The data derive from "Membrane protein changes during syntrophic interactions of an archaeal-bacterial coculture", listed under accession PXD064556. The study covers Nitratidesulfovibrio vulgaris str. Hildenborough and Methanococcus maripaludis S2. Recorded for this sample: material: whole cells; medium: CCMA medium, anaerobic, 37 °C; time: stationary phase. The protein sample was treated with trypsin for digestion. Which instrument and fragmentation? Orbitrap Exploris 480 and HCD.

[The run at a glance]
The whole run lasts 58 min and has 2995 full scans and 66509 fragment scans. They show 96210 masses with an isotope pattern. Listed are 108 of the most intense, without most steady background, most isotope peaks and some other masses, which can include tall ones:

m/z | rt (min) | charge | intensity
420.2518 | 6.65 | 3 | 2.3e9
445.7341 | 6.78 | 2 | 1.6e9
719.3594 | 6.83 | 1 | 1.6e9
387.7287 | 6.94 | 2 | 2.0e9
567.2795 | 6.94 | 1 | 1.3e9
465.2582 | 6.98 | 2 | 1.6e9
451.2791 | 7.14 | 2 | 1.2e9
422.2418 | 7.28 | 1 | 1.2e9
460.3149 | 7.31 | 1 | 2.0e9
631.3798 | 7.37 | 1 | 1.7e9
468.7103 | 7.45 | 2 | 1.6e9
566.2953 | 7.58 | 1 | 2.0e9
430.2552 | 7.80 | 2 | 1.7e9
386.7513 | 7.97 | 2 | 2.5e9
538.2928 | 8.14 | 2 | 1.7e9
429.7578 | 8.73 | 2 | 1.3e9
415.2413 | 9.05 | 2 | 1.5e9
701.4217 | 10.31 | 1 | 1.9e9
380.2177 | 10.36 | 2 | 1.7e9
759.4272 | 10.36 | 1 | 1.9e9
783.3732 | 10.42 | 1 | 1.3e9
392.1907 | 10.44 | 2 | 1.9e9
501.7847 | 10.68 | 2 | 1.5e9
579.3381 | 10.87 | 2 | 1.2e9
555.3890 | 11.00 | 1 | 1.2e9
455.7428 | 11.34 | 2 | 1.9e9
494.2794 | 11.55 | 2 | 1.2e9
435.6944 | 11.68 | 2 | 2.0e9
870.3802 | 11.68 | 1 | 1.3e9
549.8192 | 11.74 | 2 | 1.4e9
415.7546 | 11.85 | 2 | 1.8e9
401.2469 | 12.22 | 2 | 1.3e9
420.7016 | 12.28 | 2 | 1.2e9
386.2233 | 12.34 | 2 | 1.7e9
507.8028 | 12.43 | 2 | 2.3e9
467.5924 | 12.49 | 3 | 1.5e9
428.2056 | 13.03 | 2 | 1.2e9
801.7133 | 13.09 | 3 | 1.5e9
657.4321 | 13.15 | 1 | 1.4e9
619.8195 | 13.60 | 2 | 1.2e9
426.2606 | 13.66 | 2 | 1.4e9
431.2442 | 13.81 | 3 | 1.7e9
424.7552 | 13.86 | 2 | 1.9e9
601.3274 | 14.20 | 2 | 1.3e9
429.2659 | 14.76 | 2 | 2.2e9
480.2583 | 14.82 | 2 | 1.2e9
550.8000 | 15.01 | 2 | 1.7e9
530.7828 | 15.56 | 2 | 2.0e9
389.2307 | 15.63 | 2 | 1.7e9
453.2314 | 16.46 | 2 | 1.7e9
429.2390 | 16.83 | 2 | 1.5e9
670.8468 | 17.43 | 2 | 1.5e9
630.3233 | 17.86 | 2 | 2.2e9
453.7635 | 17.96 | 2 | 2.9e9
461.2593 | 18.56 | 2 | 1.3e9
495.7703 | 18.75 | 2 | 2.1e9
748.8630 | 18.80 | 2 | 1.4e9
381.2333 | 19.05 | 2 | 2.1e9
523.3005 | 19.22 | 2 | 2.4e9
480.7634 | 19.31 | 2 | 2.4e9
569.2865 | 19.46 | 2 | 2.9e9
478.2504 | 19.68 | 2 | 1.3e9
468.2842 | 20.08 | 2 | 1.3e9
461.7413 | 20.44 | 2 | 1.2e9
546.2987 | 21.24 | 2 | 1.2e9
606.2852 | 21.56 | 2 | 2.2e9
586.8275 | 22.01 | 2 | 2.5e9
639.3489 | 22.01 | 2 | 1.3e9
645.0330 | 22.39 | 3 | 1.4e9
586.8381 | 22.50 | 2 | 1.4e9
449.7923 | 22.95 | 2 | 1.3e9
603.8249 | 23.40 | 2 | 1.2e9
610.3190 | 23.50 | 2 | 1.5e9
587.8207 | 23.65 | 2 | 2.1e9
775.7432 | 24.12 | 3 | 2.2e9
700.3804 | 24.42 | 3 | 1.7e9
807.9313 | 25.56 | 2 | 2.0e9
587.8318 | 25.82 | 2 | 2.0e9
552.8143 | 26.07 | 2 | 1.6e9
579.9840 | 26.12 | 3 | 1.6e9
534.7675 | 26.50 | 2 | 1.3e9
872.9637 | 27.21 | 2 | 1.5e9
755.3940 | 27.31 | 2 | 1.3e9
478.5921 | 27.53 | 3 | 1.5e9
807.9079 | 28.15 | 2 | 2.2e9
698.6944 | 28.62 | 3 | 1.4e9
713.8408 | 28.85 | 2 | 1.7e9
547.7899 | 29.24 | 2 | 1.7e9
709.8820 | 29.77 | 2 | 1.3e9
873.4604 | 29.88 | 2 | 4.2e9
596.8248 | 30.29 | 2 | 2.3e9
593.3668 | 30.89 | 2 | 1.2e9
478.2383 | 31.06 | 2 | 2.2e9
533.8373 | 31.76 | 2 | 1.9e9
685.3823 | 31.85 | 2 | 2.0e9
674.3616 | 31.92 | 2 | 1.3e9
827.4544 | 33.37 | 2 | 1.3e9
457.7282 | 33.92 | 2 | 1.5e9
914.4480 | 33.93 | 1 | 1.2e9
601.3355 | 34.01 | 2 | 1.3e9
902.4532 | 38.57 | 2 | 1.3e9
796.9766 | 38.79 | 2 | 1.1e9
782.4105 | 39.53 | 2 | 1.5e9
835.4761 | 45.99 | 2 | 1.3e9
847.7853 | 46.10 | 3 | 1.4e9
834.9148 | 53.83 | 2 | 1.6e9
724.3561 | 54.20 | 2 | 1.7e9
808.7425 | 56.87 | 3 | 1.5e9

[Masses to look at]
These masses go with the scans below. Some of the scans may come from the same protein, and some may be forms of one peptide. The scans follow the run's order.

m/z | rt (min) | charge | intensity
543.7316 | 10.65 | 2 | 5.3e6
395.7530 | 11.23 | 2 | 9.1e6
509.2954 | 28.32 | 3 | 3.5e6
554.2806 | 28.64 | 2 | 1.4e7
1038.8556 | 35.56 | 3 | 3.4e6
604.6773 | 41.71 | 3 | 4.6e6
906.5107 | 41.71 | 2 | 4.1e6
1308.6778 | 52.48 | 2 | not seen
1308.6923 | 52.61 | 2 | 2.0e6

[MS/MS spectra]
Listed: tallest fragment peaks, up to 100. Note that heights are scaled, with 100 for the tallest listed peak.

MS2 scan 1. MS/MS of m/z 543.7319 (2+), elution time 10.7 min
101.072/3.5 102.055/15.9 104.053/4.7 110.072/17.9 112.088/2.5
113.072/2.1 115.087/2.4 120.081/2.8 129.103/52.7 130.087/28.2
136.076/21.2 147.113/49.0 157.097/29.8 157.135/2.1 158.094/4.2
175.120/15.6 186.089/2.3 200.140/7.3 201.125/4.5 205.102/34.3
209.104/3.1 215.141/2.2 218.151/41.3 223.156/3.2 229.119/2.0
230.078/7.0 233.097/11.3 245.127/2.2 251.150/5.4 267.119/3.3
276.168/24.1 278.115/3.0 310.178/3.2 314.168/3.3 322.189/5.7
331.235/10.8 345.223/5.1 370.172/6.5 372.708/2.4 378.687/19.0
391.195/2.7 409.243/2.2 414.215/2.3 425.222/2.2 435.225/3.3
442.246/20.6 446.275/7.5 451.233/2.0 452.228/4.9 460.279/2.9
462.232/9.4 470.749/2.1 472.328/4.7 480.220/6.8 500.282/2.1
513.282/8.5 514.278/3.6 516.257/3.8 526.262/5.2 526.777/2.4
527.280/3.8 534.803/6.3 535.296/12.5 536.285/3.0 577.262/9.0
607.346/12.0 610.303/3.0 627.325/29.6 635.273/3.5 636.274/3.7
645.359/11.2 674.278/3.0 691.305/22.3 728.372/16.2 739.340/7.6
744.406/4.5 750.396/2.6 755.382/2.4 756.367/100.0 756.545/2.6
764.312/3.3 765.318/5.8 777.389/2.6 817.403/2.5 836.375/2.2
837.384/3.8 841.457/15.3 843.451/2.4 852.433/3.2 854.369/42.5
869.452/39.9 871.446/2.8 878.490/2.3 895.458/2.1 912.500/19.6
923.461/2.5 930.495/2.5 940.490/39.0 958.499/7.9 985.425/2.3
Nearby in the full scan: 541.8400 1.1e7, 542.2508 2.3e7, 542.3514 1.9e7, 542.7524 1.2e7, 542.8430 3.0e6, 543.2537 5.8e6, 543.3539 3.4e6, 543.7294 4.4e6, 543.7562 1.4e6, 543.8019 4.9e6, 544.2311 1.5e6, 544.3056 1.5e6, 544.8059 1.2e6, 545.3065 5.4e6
Proposed peptides:
#1 TMYNDADTR: 0.99
Source protein: Exopolysaccharide biosynthesis protein, putative (DVU_0281, Q72FD3, Nitratidesulfovibrio vulgaris)
Fragment annotation: 104.053 [imm M] | 112.088 [imm R-NH3] | 136.076 [imm Y] | 158.094 [y1-NH3] | 175.120 [y1] | 205.102 [a2] | 233.097 [b2] | 276.168 [y2] | 391.195 [y3] | 462.232 [y4] | 577.262 [y5] | 674.278 [y6-NH3] | 691.305 [y6] | 854.369 [y7]
Another precursor seems to contribute: RIGDANELAK (2+), giving 147.113 [y1] | 218.151 [y2] | 331.235 [y3] | 442.246 [b4] | 460.279 [y4] | 513.282 [b5] | 627.325 [b6] | 645.359 [y6] | 756.367 [b7] | 869.452 [b8] | 930.495 [y9] | 940.490 [b9]

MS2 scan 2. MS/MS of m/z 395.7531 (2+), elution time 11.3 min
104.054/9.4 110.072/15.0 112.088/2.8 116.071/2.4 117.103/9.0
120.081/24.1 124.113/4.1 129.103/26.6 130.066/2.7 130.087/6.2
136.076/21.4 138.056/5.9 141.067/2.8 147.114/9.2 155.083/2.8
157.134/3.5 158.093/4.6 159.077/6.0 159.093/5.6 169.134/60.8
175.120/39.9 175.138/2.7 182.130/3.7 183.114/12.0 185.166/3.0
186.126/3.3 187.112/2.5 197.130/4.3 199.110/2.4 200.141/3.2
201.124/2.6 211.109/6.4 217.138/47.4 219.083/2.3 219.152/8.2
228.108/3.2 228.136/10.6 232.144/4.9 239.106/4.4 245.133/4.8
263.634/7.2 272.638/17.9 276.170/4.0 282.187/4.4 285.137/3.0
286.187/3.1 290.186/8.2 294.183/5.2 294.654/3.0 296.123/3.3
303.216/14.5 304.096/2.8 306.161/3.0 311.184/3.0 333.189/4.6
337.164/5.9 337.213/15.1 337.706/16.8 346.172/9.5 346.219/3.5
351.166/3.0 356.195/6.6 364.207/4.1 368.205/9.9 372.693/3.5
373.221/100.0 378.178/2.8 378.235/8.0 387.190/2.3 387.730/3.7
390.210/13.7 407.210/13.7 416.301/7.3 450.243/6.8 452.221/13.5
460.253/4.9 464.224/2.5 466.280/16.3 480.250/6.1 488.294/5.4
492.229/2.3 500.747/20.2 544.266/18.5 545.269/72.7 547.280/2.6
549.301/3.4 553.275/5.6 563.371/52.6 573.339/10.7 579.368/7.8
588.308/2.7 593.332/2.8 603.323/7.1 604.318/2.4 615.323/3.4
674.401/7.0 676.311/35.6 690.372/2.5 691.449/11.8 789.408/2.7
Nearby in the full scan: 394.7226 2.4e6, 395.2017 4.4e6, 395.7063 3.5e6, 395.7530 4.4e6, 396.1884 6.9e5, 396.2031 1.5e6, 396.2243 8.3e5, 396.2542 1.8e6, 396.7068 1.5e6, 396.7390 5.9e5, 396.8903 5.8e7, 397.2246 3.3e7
Proposed peptides:
#1 VGAFLRK: 0.55
Source protein: Exopolysaccharide biosynthesis protein, putative (DVU_0281, Q72FD3, Nitratidesulfovibrio vulgaris), if the peptide is right
Fragment annotation: 112.088 [imm R-NH3] | 120.081 [imm F] | 129.103 [a2] | 130.087 [y1-NH3] | 147.114 [y1] | 200.141 [a3] | 228.136 [b3] | 282.187 [y4++] | 286.187 [y2-NH3] | 303.216 [y2] | 337.706 [y6-NH3++] | 346.219 [y6++] | 416.301 [y3] | 488.294 [b5] | 563.371 [y4] | 674.401 [y6-NH3]

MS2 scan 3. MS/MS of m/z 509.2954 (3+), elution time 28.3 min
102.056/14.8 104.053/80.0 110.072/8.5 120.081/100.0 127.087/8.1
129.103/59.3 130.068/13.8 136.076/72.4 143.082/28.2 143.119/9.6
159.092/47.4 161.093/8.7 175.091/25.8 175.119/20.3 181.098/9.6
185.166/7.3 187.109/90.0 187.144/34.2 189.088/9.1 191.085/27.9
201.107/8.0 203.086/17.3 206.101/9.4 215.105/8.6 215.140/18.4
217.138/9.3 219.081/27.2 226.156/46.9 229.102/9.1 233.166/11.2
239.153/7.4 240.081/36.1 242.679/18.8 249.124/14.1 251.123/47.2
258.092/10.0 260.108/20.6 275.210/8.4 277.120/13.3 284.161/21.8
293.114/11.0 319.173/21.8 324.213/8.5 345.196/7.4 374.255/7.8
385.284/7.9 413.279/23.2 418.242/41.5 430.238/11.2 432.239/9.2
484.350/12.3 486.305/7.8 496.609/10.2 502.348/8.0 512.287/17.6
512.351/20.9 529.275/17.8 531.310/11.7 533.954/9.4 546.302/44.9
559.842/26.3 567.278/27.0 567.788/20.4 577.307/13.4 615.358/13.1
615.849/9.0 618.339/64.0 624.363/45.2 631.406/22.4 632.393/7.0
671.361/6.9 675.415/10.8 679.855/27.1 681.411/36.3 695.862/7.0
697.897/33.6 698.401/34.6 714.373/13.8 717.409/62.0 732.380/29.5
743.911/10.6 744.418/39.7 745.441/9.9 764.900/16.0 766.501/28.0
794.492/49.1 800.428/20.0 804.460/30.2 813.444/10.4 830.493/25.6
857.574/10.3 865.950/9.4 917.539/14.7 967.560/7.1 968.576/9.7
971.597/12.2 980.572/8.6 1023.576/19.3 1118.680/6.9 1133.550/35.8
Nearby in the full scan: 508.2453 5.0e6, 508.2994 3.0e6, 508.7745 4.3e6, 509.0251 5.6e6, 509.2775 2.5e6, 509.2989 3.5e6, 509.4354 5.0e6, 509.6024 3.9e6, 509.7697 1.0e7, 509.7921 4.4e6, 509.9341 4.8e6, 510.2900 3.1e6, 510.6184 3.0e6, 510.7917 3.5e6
Proposed peptides:
#1 VRPGITGLWQVSGR: 0.90
Source protein: Exopolysaccharide biosynthesis protein, putative (DVU_0281, Q72FD3, Nitratidesulfovibrio vulgaris)
Fragment annotation: 159.092 [imm W] | 175.119 [y1] | 239.153 [b2-NH3] | 319.173 [y3] | 418.242 [y4] | 529.275 [y5-NH3] | 546.302 [y5] | 681.411 [b7] | 714.373 [y6-H2O] | 732.380 [y6] | 766.501 [a8] | 794.492 [b8] | 980.572 [b9]
Another precursor seems to contribute: STIVSVWAR (2+), giving 189.088 [b2] | 432.239 [y3] | 618.339 [y5] | 717.409 [y6] | 830.493 [y7]

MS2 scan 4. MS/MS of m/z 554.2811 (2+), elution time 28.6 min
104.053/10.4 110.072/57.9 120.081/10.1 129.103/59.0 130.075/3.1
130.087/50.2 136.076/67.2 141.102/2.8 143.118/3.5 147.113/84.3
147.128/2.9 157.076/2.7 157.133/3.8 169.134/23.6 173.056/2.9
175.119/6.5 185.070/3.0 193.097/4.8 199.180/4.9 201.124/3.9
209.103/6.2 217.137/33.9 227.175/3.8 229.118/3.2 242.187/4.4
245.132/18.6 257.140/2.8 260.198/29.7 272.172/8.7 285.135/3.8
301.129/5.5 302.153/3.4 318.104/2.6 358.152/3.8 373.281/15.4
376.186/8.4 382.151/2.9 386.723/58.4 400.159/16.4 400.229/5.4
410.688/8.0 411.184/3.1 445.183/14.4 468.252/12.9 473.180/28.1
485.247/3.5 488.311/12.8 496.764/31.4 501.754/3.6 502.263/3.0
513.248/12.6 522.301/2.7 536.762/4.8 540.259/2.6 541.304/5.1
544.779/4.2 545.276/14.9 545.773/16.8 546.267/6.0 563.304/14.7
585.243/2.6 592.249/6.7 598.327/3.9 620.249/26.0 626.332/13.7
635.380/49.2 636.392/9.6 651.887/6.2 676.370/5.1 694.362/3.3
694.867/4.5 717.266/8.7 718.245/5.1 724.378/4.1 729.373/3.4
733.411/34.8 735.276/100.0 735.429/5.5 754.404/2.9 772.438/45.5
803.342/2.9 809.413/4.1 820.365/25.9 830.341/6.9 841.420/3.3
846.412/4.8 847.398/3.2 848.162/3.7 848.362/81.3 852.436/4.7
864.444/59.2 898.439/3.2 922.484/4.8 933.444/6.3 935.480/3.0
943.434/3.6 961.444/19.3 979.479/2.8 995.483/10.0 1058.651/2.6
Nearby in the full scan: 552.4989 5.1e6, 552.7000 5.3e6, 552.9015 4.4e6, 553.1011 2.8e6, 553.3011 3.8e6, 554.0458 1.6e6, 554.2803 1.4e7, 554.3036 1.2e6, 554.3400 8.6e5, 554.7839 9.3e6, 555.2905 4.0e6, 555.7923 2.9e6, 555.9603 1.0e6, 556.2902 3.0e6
Proposed peptides:
#1 DGYHFDILK: 0.99
Source protein: Exopolysaccharide biosynthesis protein, putative (DVU_0281, Q72FD3, Nitratidesulfovibrio vulgaris)
Fragment annotation: 110.072 [imm H] | 120.081 [imm F] | 129.103 [y1-H2O] | 130.087 [y1-NH3] | 136.076 [imm Y] | 147.113 [y1] | 173.056 [b2] | 199.180 [internal IL-CO] | 201.124 [internal DI-CO] | 227.175 [internal IL] | 229.118 [internal DI] | 242.187 [y2-H2O] | 257.140 [internal HF-CO] | 260.198 [y2] | 285.135 [internal HF] | 301.129 [internal YH] | 358.152 [internal GYH] | 373.281 [y3] | 376.186 [internal FDI] | 386.723 [y6++] | 445.183 [a4] | 468.252 [y7++] | 473.180 [b4] | 488.311 [y4] | 496.764 [y8++] | 513.248 [internal HFDI] | 545.276 [prec-H2O++] | 545.773 [prec-H2O++ isotope] | 620.249 [b5] | 635.380 [y5] | 717.266 [b6-H2O] | 735.276 [b6] | 772.438 [y6] | 820.365 [a7] | 848.362 [b7] | 933.444 [a8] | 943.434 [b8-H2O] | 961.444 [b8]

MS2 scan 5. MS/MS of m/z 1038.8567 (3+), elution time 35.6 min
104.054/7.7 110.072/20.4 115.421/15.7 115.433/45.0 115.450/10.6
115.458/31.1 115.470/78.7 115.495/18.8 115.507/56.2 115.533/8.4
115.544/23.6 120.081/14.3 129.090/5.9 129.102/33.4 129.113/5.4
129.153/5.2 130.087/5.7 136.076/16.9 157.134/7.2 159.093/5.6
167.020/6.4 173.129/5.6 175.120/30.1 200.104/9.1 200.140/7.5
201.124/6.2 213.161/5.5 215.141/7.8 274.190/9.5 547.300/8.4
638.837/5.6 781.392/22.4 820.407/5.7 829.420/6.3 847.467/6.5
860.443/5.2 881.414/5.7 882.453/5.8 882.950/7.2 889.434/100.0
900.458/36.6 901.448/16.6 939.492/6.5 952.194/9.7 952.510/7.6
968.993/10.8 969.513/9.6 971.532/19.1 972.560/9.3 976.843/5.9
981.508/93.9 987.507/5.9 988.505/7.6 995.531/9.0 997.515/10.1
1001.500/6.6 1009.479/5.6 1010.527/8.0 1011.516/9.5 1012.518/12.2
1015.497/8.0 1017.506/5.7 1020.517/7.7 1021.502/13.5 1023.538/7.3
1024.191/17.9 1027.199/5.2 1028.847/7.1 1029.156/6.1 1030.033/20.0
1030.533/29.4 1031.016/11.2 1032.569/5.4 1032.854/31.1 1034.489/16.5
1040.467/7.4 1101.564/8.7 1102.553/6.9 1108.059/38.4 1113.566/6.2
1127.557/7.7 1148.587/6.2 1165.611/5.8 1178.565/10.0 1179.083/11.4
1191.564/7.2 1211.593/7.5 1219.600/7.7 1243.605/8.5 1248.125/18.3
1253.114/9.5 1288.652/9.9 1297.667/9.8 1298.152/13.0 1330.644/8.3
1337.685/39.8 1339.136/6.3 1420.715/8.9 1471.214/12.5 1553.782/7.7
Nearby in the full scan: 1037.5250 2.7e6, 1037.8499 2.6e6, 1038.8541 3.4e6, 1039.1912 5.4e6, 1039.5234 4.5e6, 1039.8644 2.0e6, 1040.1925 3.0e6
Proposed peptides:
#1 GDMSLVGPRPIVDSEVQRYDAAFATYTR: 0.90
Source protein: Exopolysaccharide biosynthesis protein, putative (DVU_0281, Q72FD3, Nitratidesulfovibrio vulgaris)
Fragment annotation: 104.054 [imm M] | 120.081 [imm F] | 129.113 [imm R] | 136.076 [imm Y] | 175.120 [y1] | 547.300 [internal VQRY] | 781.392 [y13++] | 829.420 [y7] | 882.453 [y8-H2O] | 889.434 [y15++] | 900.458 [y8] | 968.993 [b18++] | 981.508 [y26+++] | 1010.527 [b10] | 1015.497 [y9] | 1032.854 [prec-H2O+++] | 1101.564 [y19++] | 1108.059 [b20++] | 1178.565 [y10] | 1179.083 [b22++] | 1219.600 [y21-NH3++] | 1243.605 [b23-H2O++] | 1248.125 [y22-NH3++] | 1297.667 [y23-NH3++] | 1337.685 [b13] | 1553.782 [b15]

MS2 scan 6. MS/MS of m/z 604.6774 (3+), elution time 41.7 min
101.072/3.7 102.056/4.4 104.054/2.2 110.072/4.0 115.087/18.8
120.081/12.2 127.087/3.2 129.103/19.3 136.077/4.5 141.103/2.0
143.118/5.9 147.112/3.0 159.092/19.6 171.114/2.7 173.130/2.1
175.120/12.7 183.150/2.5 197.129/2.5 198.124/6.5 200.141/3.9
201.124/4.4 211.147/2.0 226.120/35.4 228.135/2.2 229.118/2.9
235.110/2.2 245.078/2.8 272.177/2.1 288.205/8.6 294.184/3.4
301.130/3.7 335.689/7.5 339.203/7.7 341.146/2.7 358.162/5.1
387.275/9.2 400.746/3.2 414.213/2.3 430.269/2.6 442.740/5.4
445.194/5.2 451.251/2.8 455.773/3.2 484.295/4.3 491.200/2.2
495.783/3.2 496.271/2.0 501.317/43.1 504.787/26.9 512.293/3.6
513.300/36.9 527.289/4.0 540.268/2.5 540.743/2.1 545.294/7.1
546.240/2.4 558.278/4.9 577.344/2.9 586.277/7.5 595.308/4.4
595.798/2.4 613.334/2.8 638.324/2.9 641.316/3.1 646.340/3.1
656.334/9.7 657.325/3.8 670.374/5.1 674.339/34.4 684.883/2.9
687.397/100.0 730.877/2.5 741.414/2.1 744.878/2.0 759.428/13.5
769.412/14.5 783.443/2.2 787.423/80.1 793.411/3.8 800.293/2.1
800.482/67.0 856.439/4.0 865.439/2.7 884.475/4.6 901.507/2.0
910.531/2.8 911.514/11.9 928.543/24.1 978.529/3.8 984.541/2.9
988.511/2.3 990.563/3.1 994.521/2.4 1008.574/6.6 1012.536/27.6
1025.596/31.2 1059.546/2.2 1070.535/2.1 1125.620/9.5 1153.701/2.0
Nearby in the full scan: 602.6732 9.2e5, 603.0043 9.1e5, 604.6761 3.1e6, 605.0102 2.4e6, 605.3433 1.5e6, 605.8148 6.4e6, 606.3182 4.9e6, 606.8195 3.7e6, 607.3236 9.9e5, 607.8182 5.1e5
Proposed peptides:
#1 KTSLDELPQLWNVLR: 0.99
Source protein: Exopolysaccharide biosynthesis protein, putative (DVU_0281, Q72FD3, Nitratidesulfovibrio vulgaris)
Fragment annotation: 101.072 [imm Q] | 102.056 [imm E] | 159.092 [b3++] | 173.130 [internal SL-CO] | 175.120 [y1] | 183.150 [internal LP-CO] | 198.124 [internal PQ-CO] | 201.124 [internal SL] | 211.147 [internal LP] | 226.120 [internal PQ] | 229.118 [internal LD] | 245.078 [internal DE] | 288.205 [y2] | 301.130 [internal WN] | 335.689 [y5-NH3++] | 339.203 [internal LPQ] | 358.162 [internal LDE] | 387.275 [y3] | 400.746 [y6++] | 414.213 [internal LWN] | 430.269 [b4] | 442.740 [b8++] | 445.194 [internal SLDE] | 484.295 [y4-NH3] | 501.317 [y4] | 504.787 [y8-NH3++] | 513.300 [y8++] | 527.289 [b5-H2O] | 545.294 [b5] | 646.340 [a6] | 656.334 [b6-H2O] | 670.374 [y5-NH3] | 674.339 [b6] | 687.397 [y5] | 759.428 [a7] | 769.412 [b7-H2O] | 787.423 [b7] | 800.482 [y6] | 884.475 [b8] | 911.514 [y7-NH3] | 928.543 [y7] | 984.541 [a9] | 994.521 [b9-H2O] | 1008.574 [y8-NH3] | 1012.536 [b9] | 1025.596 [y8] | 1125.620 [b10]

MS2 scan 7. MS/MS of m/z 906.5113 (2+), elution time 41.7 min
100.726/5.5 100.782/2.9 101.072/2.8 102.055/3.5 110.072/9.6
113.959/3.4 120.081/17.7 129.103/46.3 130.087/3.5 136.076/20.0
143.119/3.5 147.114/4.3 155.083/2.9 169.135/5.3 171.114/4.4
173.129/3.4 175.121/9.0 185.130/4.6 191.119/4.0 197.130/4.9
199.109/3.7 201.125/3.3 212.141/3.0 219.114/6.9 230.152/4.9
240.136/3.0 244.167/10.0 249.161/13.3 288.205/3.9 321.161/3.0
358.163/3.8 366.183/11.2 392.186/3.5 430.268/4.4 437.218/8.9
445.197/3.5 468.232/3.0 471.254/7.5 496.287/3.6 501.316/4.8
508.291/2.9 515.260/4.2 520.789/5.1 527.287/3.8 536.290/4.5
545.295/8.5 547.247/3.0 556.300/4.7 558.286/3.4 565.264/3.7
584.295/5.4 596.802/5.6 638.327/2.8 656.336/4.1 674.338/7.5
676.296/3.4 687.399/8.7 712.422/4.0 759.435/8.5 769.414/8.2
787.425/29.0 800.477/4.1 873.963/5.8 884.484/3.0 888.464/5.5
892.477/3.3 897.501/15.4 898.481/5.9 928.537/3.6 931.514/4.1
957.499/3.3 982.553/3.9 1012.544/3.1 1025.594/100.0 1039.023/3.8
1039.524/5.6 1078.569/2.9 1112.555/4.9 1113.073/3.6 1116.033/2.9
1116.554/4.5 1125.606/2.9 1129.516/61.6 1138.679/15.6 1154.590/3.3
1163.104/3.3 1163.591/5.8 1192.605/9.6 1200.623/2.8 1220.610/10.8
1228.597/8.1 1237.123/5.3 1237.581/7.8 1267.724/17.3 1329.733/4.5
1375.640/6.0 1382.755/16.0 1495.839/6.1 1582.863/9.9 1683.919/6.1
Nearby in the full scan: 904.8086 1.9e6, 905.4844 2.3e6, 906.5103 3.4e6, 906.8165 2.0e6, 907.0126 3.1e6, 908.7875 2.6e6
Same neutral mass as scan 6, at another charge and at about the same time. The peaks in common include that scan's b9, y1, y2, y4, y5, y6, y7 and y8.
Proposed peptides:
#1 KTSLDELPQLWNVLR: 0.99
Source protein: Exopolysaccharide biosynthesis protein, putative (DVU_0281, Q72FD3, Nitratidesulfovibrio vulgaris)
Fragment annotation: 101.072 [imm Q] | 102.055 [imm E] | 175.121 [y1] | 212.141 [b2-H2O] | 230.152 [b2] | 288.205 [y2] | 358.163 [internal LDE] | 430.268 [b4] | 445.197 [internal SLDE] | 501.316 [y4] | 527.287 [b5-H2O] | 545.295 [b5] | 656.336 [b6-H2O] | 674.338 [b6] | 687.399 [y5] | 759.435 [a7] | 769.414 [b7-H2O] | 787.425 [b7] | 800.477 [y6] | 884.484 [b8] | 897.501 [prec-H2O++] | 928.537 [y7] | 1012.544 [b9] | 1025.594 [y8] | 1138.679 [y9] | 1267.724 [y10] | 1382.755 [y11] | 1495.839 [y12] | 1582.863 [y13] | 1683.919 [y14]
Another precursor seems to contribute: AFFAFVPQLDEGEEGR (2+), giving 219.114 [b2] | 366.183 [b3] | 437.218 [b4] | 547.247 [y5] | 584.295 [b5] | 676.296 [y6] | 1129.516 [y10] | 1228.597 [y11]

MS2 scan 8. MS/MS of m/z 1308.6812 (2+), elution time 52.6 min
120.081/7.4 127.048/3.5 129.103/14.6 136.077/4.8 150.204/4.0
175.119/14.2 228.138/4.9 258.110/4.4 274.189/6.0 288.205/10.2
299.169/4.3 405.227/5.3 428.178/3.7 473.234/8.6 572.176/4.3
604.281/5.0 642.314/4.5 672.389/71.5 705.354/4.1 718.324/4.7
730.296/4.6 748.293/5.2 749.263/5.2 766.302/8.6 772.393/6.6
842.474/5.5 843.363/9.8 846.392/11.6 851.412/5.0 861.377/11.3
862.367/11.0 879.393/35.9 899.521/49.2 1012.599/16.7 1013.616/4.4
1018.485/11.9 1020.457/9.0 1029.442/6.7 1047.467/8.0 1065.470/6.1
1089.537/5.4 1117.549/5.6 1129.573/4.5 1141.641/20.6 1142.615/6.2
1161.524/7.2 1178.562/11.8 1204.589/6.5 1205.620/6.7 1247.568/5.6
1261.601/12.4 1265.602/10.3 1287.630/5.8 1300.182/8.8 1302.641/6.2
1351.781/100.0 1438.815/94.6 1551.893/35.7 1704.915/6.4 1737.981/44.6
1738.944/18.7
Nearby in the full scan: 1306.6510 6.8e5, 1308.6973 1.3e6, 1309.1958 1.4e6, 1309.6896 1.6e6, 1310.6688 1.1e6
Proposed peptides:
#1 SSTMSTGNIWLSPIEIGGLPGLMVR: 0.99
Source protein: Exopolysaccharide biosynthesis protein, putative (DVU_0281, Q72FD3, Nitratidesulfovibrio vulgaris)
Fragment annotation: 175.119 [y1] | 258.110 [b3-H2O] | 274.189 [y2] | 405.227 [y3] | 672.389 [y6] | 748.293 [b8-H2O] | 766.302 [b8] | 861.377 [b9-H2O] | 862.367 [b9-NH3] | 879.393 [b9] | 899.521 [y9] | 1012.599 [y10] | 1047.467 [b10-H2O] | 1065.470 [b10] | 1141.641 [y11] | 1161.524 [b11-NH3] | 1178.562 [b11] | 1247.568 [b12-H2O] | 1265.602 [b12] | 1300.182 [prec-NH3++] | 1351.781 [y13] | 1438.815 [y14] | 1551.893 [y15] | 1737.981 [y16]

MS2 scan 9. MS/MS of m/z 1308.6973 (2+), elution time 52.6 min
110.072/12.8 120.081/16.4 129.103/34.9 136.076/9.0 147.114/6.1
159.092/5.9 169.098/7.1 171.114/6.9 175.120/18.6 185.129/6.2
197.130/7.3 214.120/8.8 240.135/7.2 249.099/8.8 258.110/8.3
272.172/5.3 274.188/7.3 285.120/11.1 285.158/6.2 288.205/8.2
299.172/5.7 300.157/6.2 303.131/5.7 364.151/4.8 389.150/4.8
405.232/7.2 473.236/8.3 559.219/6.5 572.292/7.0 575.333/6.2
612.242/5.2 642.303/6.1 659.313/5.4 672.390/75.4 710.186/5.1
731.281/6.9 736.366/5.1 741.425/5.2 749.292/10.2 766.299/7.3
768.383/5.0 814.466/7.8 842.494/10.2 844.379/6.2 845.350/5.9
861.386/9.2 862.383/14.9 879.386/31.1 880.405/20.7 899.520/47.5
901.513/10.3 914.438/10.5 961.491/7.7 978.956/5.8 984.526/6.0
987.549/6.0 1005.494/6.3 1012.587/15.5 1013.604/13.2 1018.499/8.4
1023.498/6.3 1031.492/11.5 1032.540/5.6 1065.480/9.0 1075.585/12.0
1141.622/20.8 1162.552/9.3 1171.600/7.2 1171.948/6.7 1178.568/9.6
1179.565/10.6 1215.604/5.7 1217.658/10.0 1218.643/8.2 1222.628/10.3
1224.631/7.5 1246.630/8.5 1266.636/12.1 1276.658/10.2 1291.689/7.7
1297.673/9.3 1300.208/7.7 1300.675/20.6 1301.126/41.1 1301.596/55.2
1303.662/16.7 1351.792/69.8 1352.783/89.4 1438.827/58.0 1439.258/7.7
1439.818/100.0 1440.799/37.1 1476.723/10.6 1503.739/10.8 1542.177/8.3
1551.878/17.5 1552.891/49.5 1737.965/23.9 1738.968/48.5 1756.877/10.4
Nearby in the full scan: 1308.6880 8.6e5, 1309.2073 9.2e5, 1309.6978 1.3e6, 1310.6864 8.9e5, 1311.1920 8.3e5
Same precursor as scan 8 and at about the same time. Recurring here: scan 8's y6, y9, y10, y11, y13, y14, y15 and y16.
Proposed peptides:
#1 SSTMSTGNIWLSPIEIGGLPGLMVR: 0.90
Source protein: Exopolysaccharide biosynthesis protein, putative (DVU_0281, Q72FD3, Nitratidesulfovibrio vulgaris)
Fragment annotation: 159.092 [imm W] | 175.120 [y1] | 258.110 [b3-H2O] | 274.188 [y2] | 285.158 [internal GNI] | 300.157 [internal EIG] | 389.150 [b4-H2O] | 405.232 [y3] | 575.333 [y5] | 672.390 [y6] | 766.299 [b8] | 842.494 [y8] | 861.386 [b9-H2O] | 879.386 [b9] | 899.520 [y9] | 1012.587 [y10] | 1065.480 [b10] | 1141.622 [y11] | 1178.568 [b11] | 1179.565 [b11 isotope] | 1351.792 [y13] | 1438.827 [y14] | 1439.818 [y14 isotope] | 1551.878 [y15] | 1737.965 [y16] | 1738.968 [y16 isotope] | 1756.877 [b17-H2O]

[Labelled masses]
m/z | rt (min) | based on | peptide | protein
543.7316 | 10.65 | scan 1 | TMYNDADTR | Exopolysaccharide biosynthesis protein, putative (Q72FD3)
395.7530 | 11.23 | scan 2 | VGAFLRK (uncertain) | Exopolysaccharide biosynthesis protein, putative (Q72FD3), if the peptide is right
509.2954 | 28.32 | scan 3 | VRPGITGLWQVSGR | Exopolysaccharide biosynthesis protein, putative (Q72FD3)
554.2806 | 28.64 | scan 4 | DGYHFDILK | Exopolysaccharide biosynthesis protein, putative (Q72FD3)
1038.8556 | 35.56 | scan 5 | GDMSLVGPRPIVDSEVQRYDAAFATYTR | Exopolysaccharide biosynthesis protein, putative (Q72FD3)
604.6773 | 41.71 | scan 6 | KTSLDELPQLWNVLR | Exopolysaccharide biosynthesis protein, putative (Q72FD3)
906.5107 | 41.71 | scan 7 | KTSLDELPQLWNVLR | Exopolysaccharide biosynthesis protein, putative (Q72FD3)
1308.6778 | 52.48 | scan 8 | SSTMSTGNIWLSPIEIGGLPGLMVR | Exopolysaccharide biosynthesis protein, putative (Q72FD3)
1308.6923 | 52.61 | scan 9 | SSTMSTGNIWLSPIEIGGLPGLMVR | Exopolysaccharide biosynthesis protein, putative (Q72FD3)

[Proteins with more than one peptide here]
- Scans 1, 3, 4, 5, 6, 7, 8 and 9: 6 peptides of Exopolysaccharide biosynthesis protein, putative (DVU_0281, Q72FD3, Nitratidesulfovibrio vulgaris). These scans cover residues 246-270, 326-334, 337-345 and 381-437 of its 479 residues. Scan 2 may belong here too.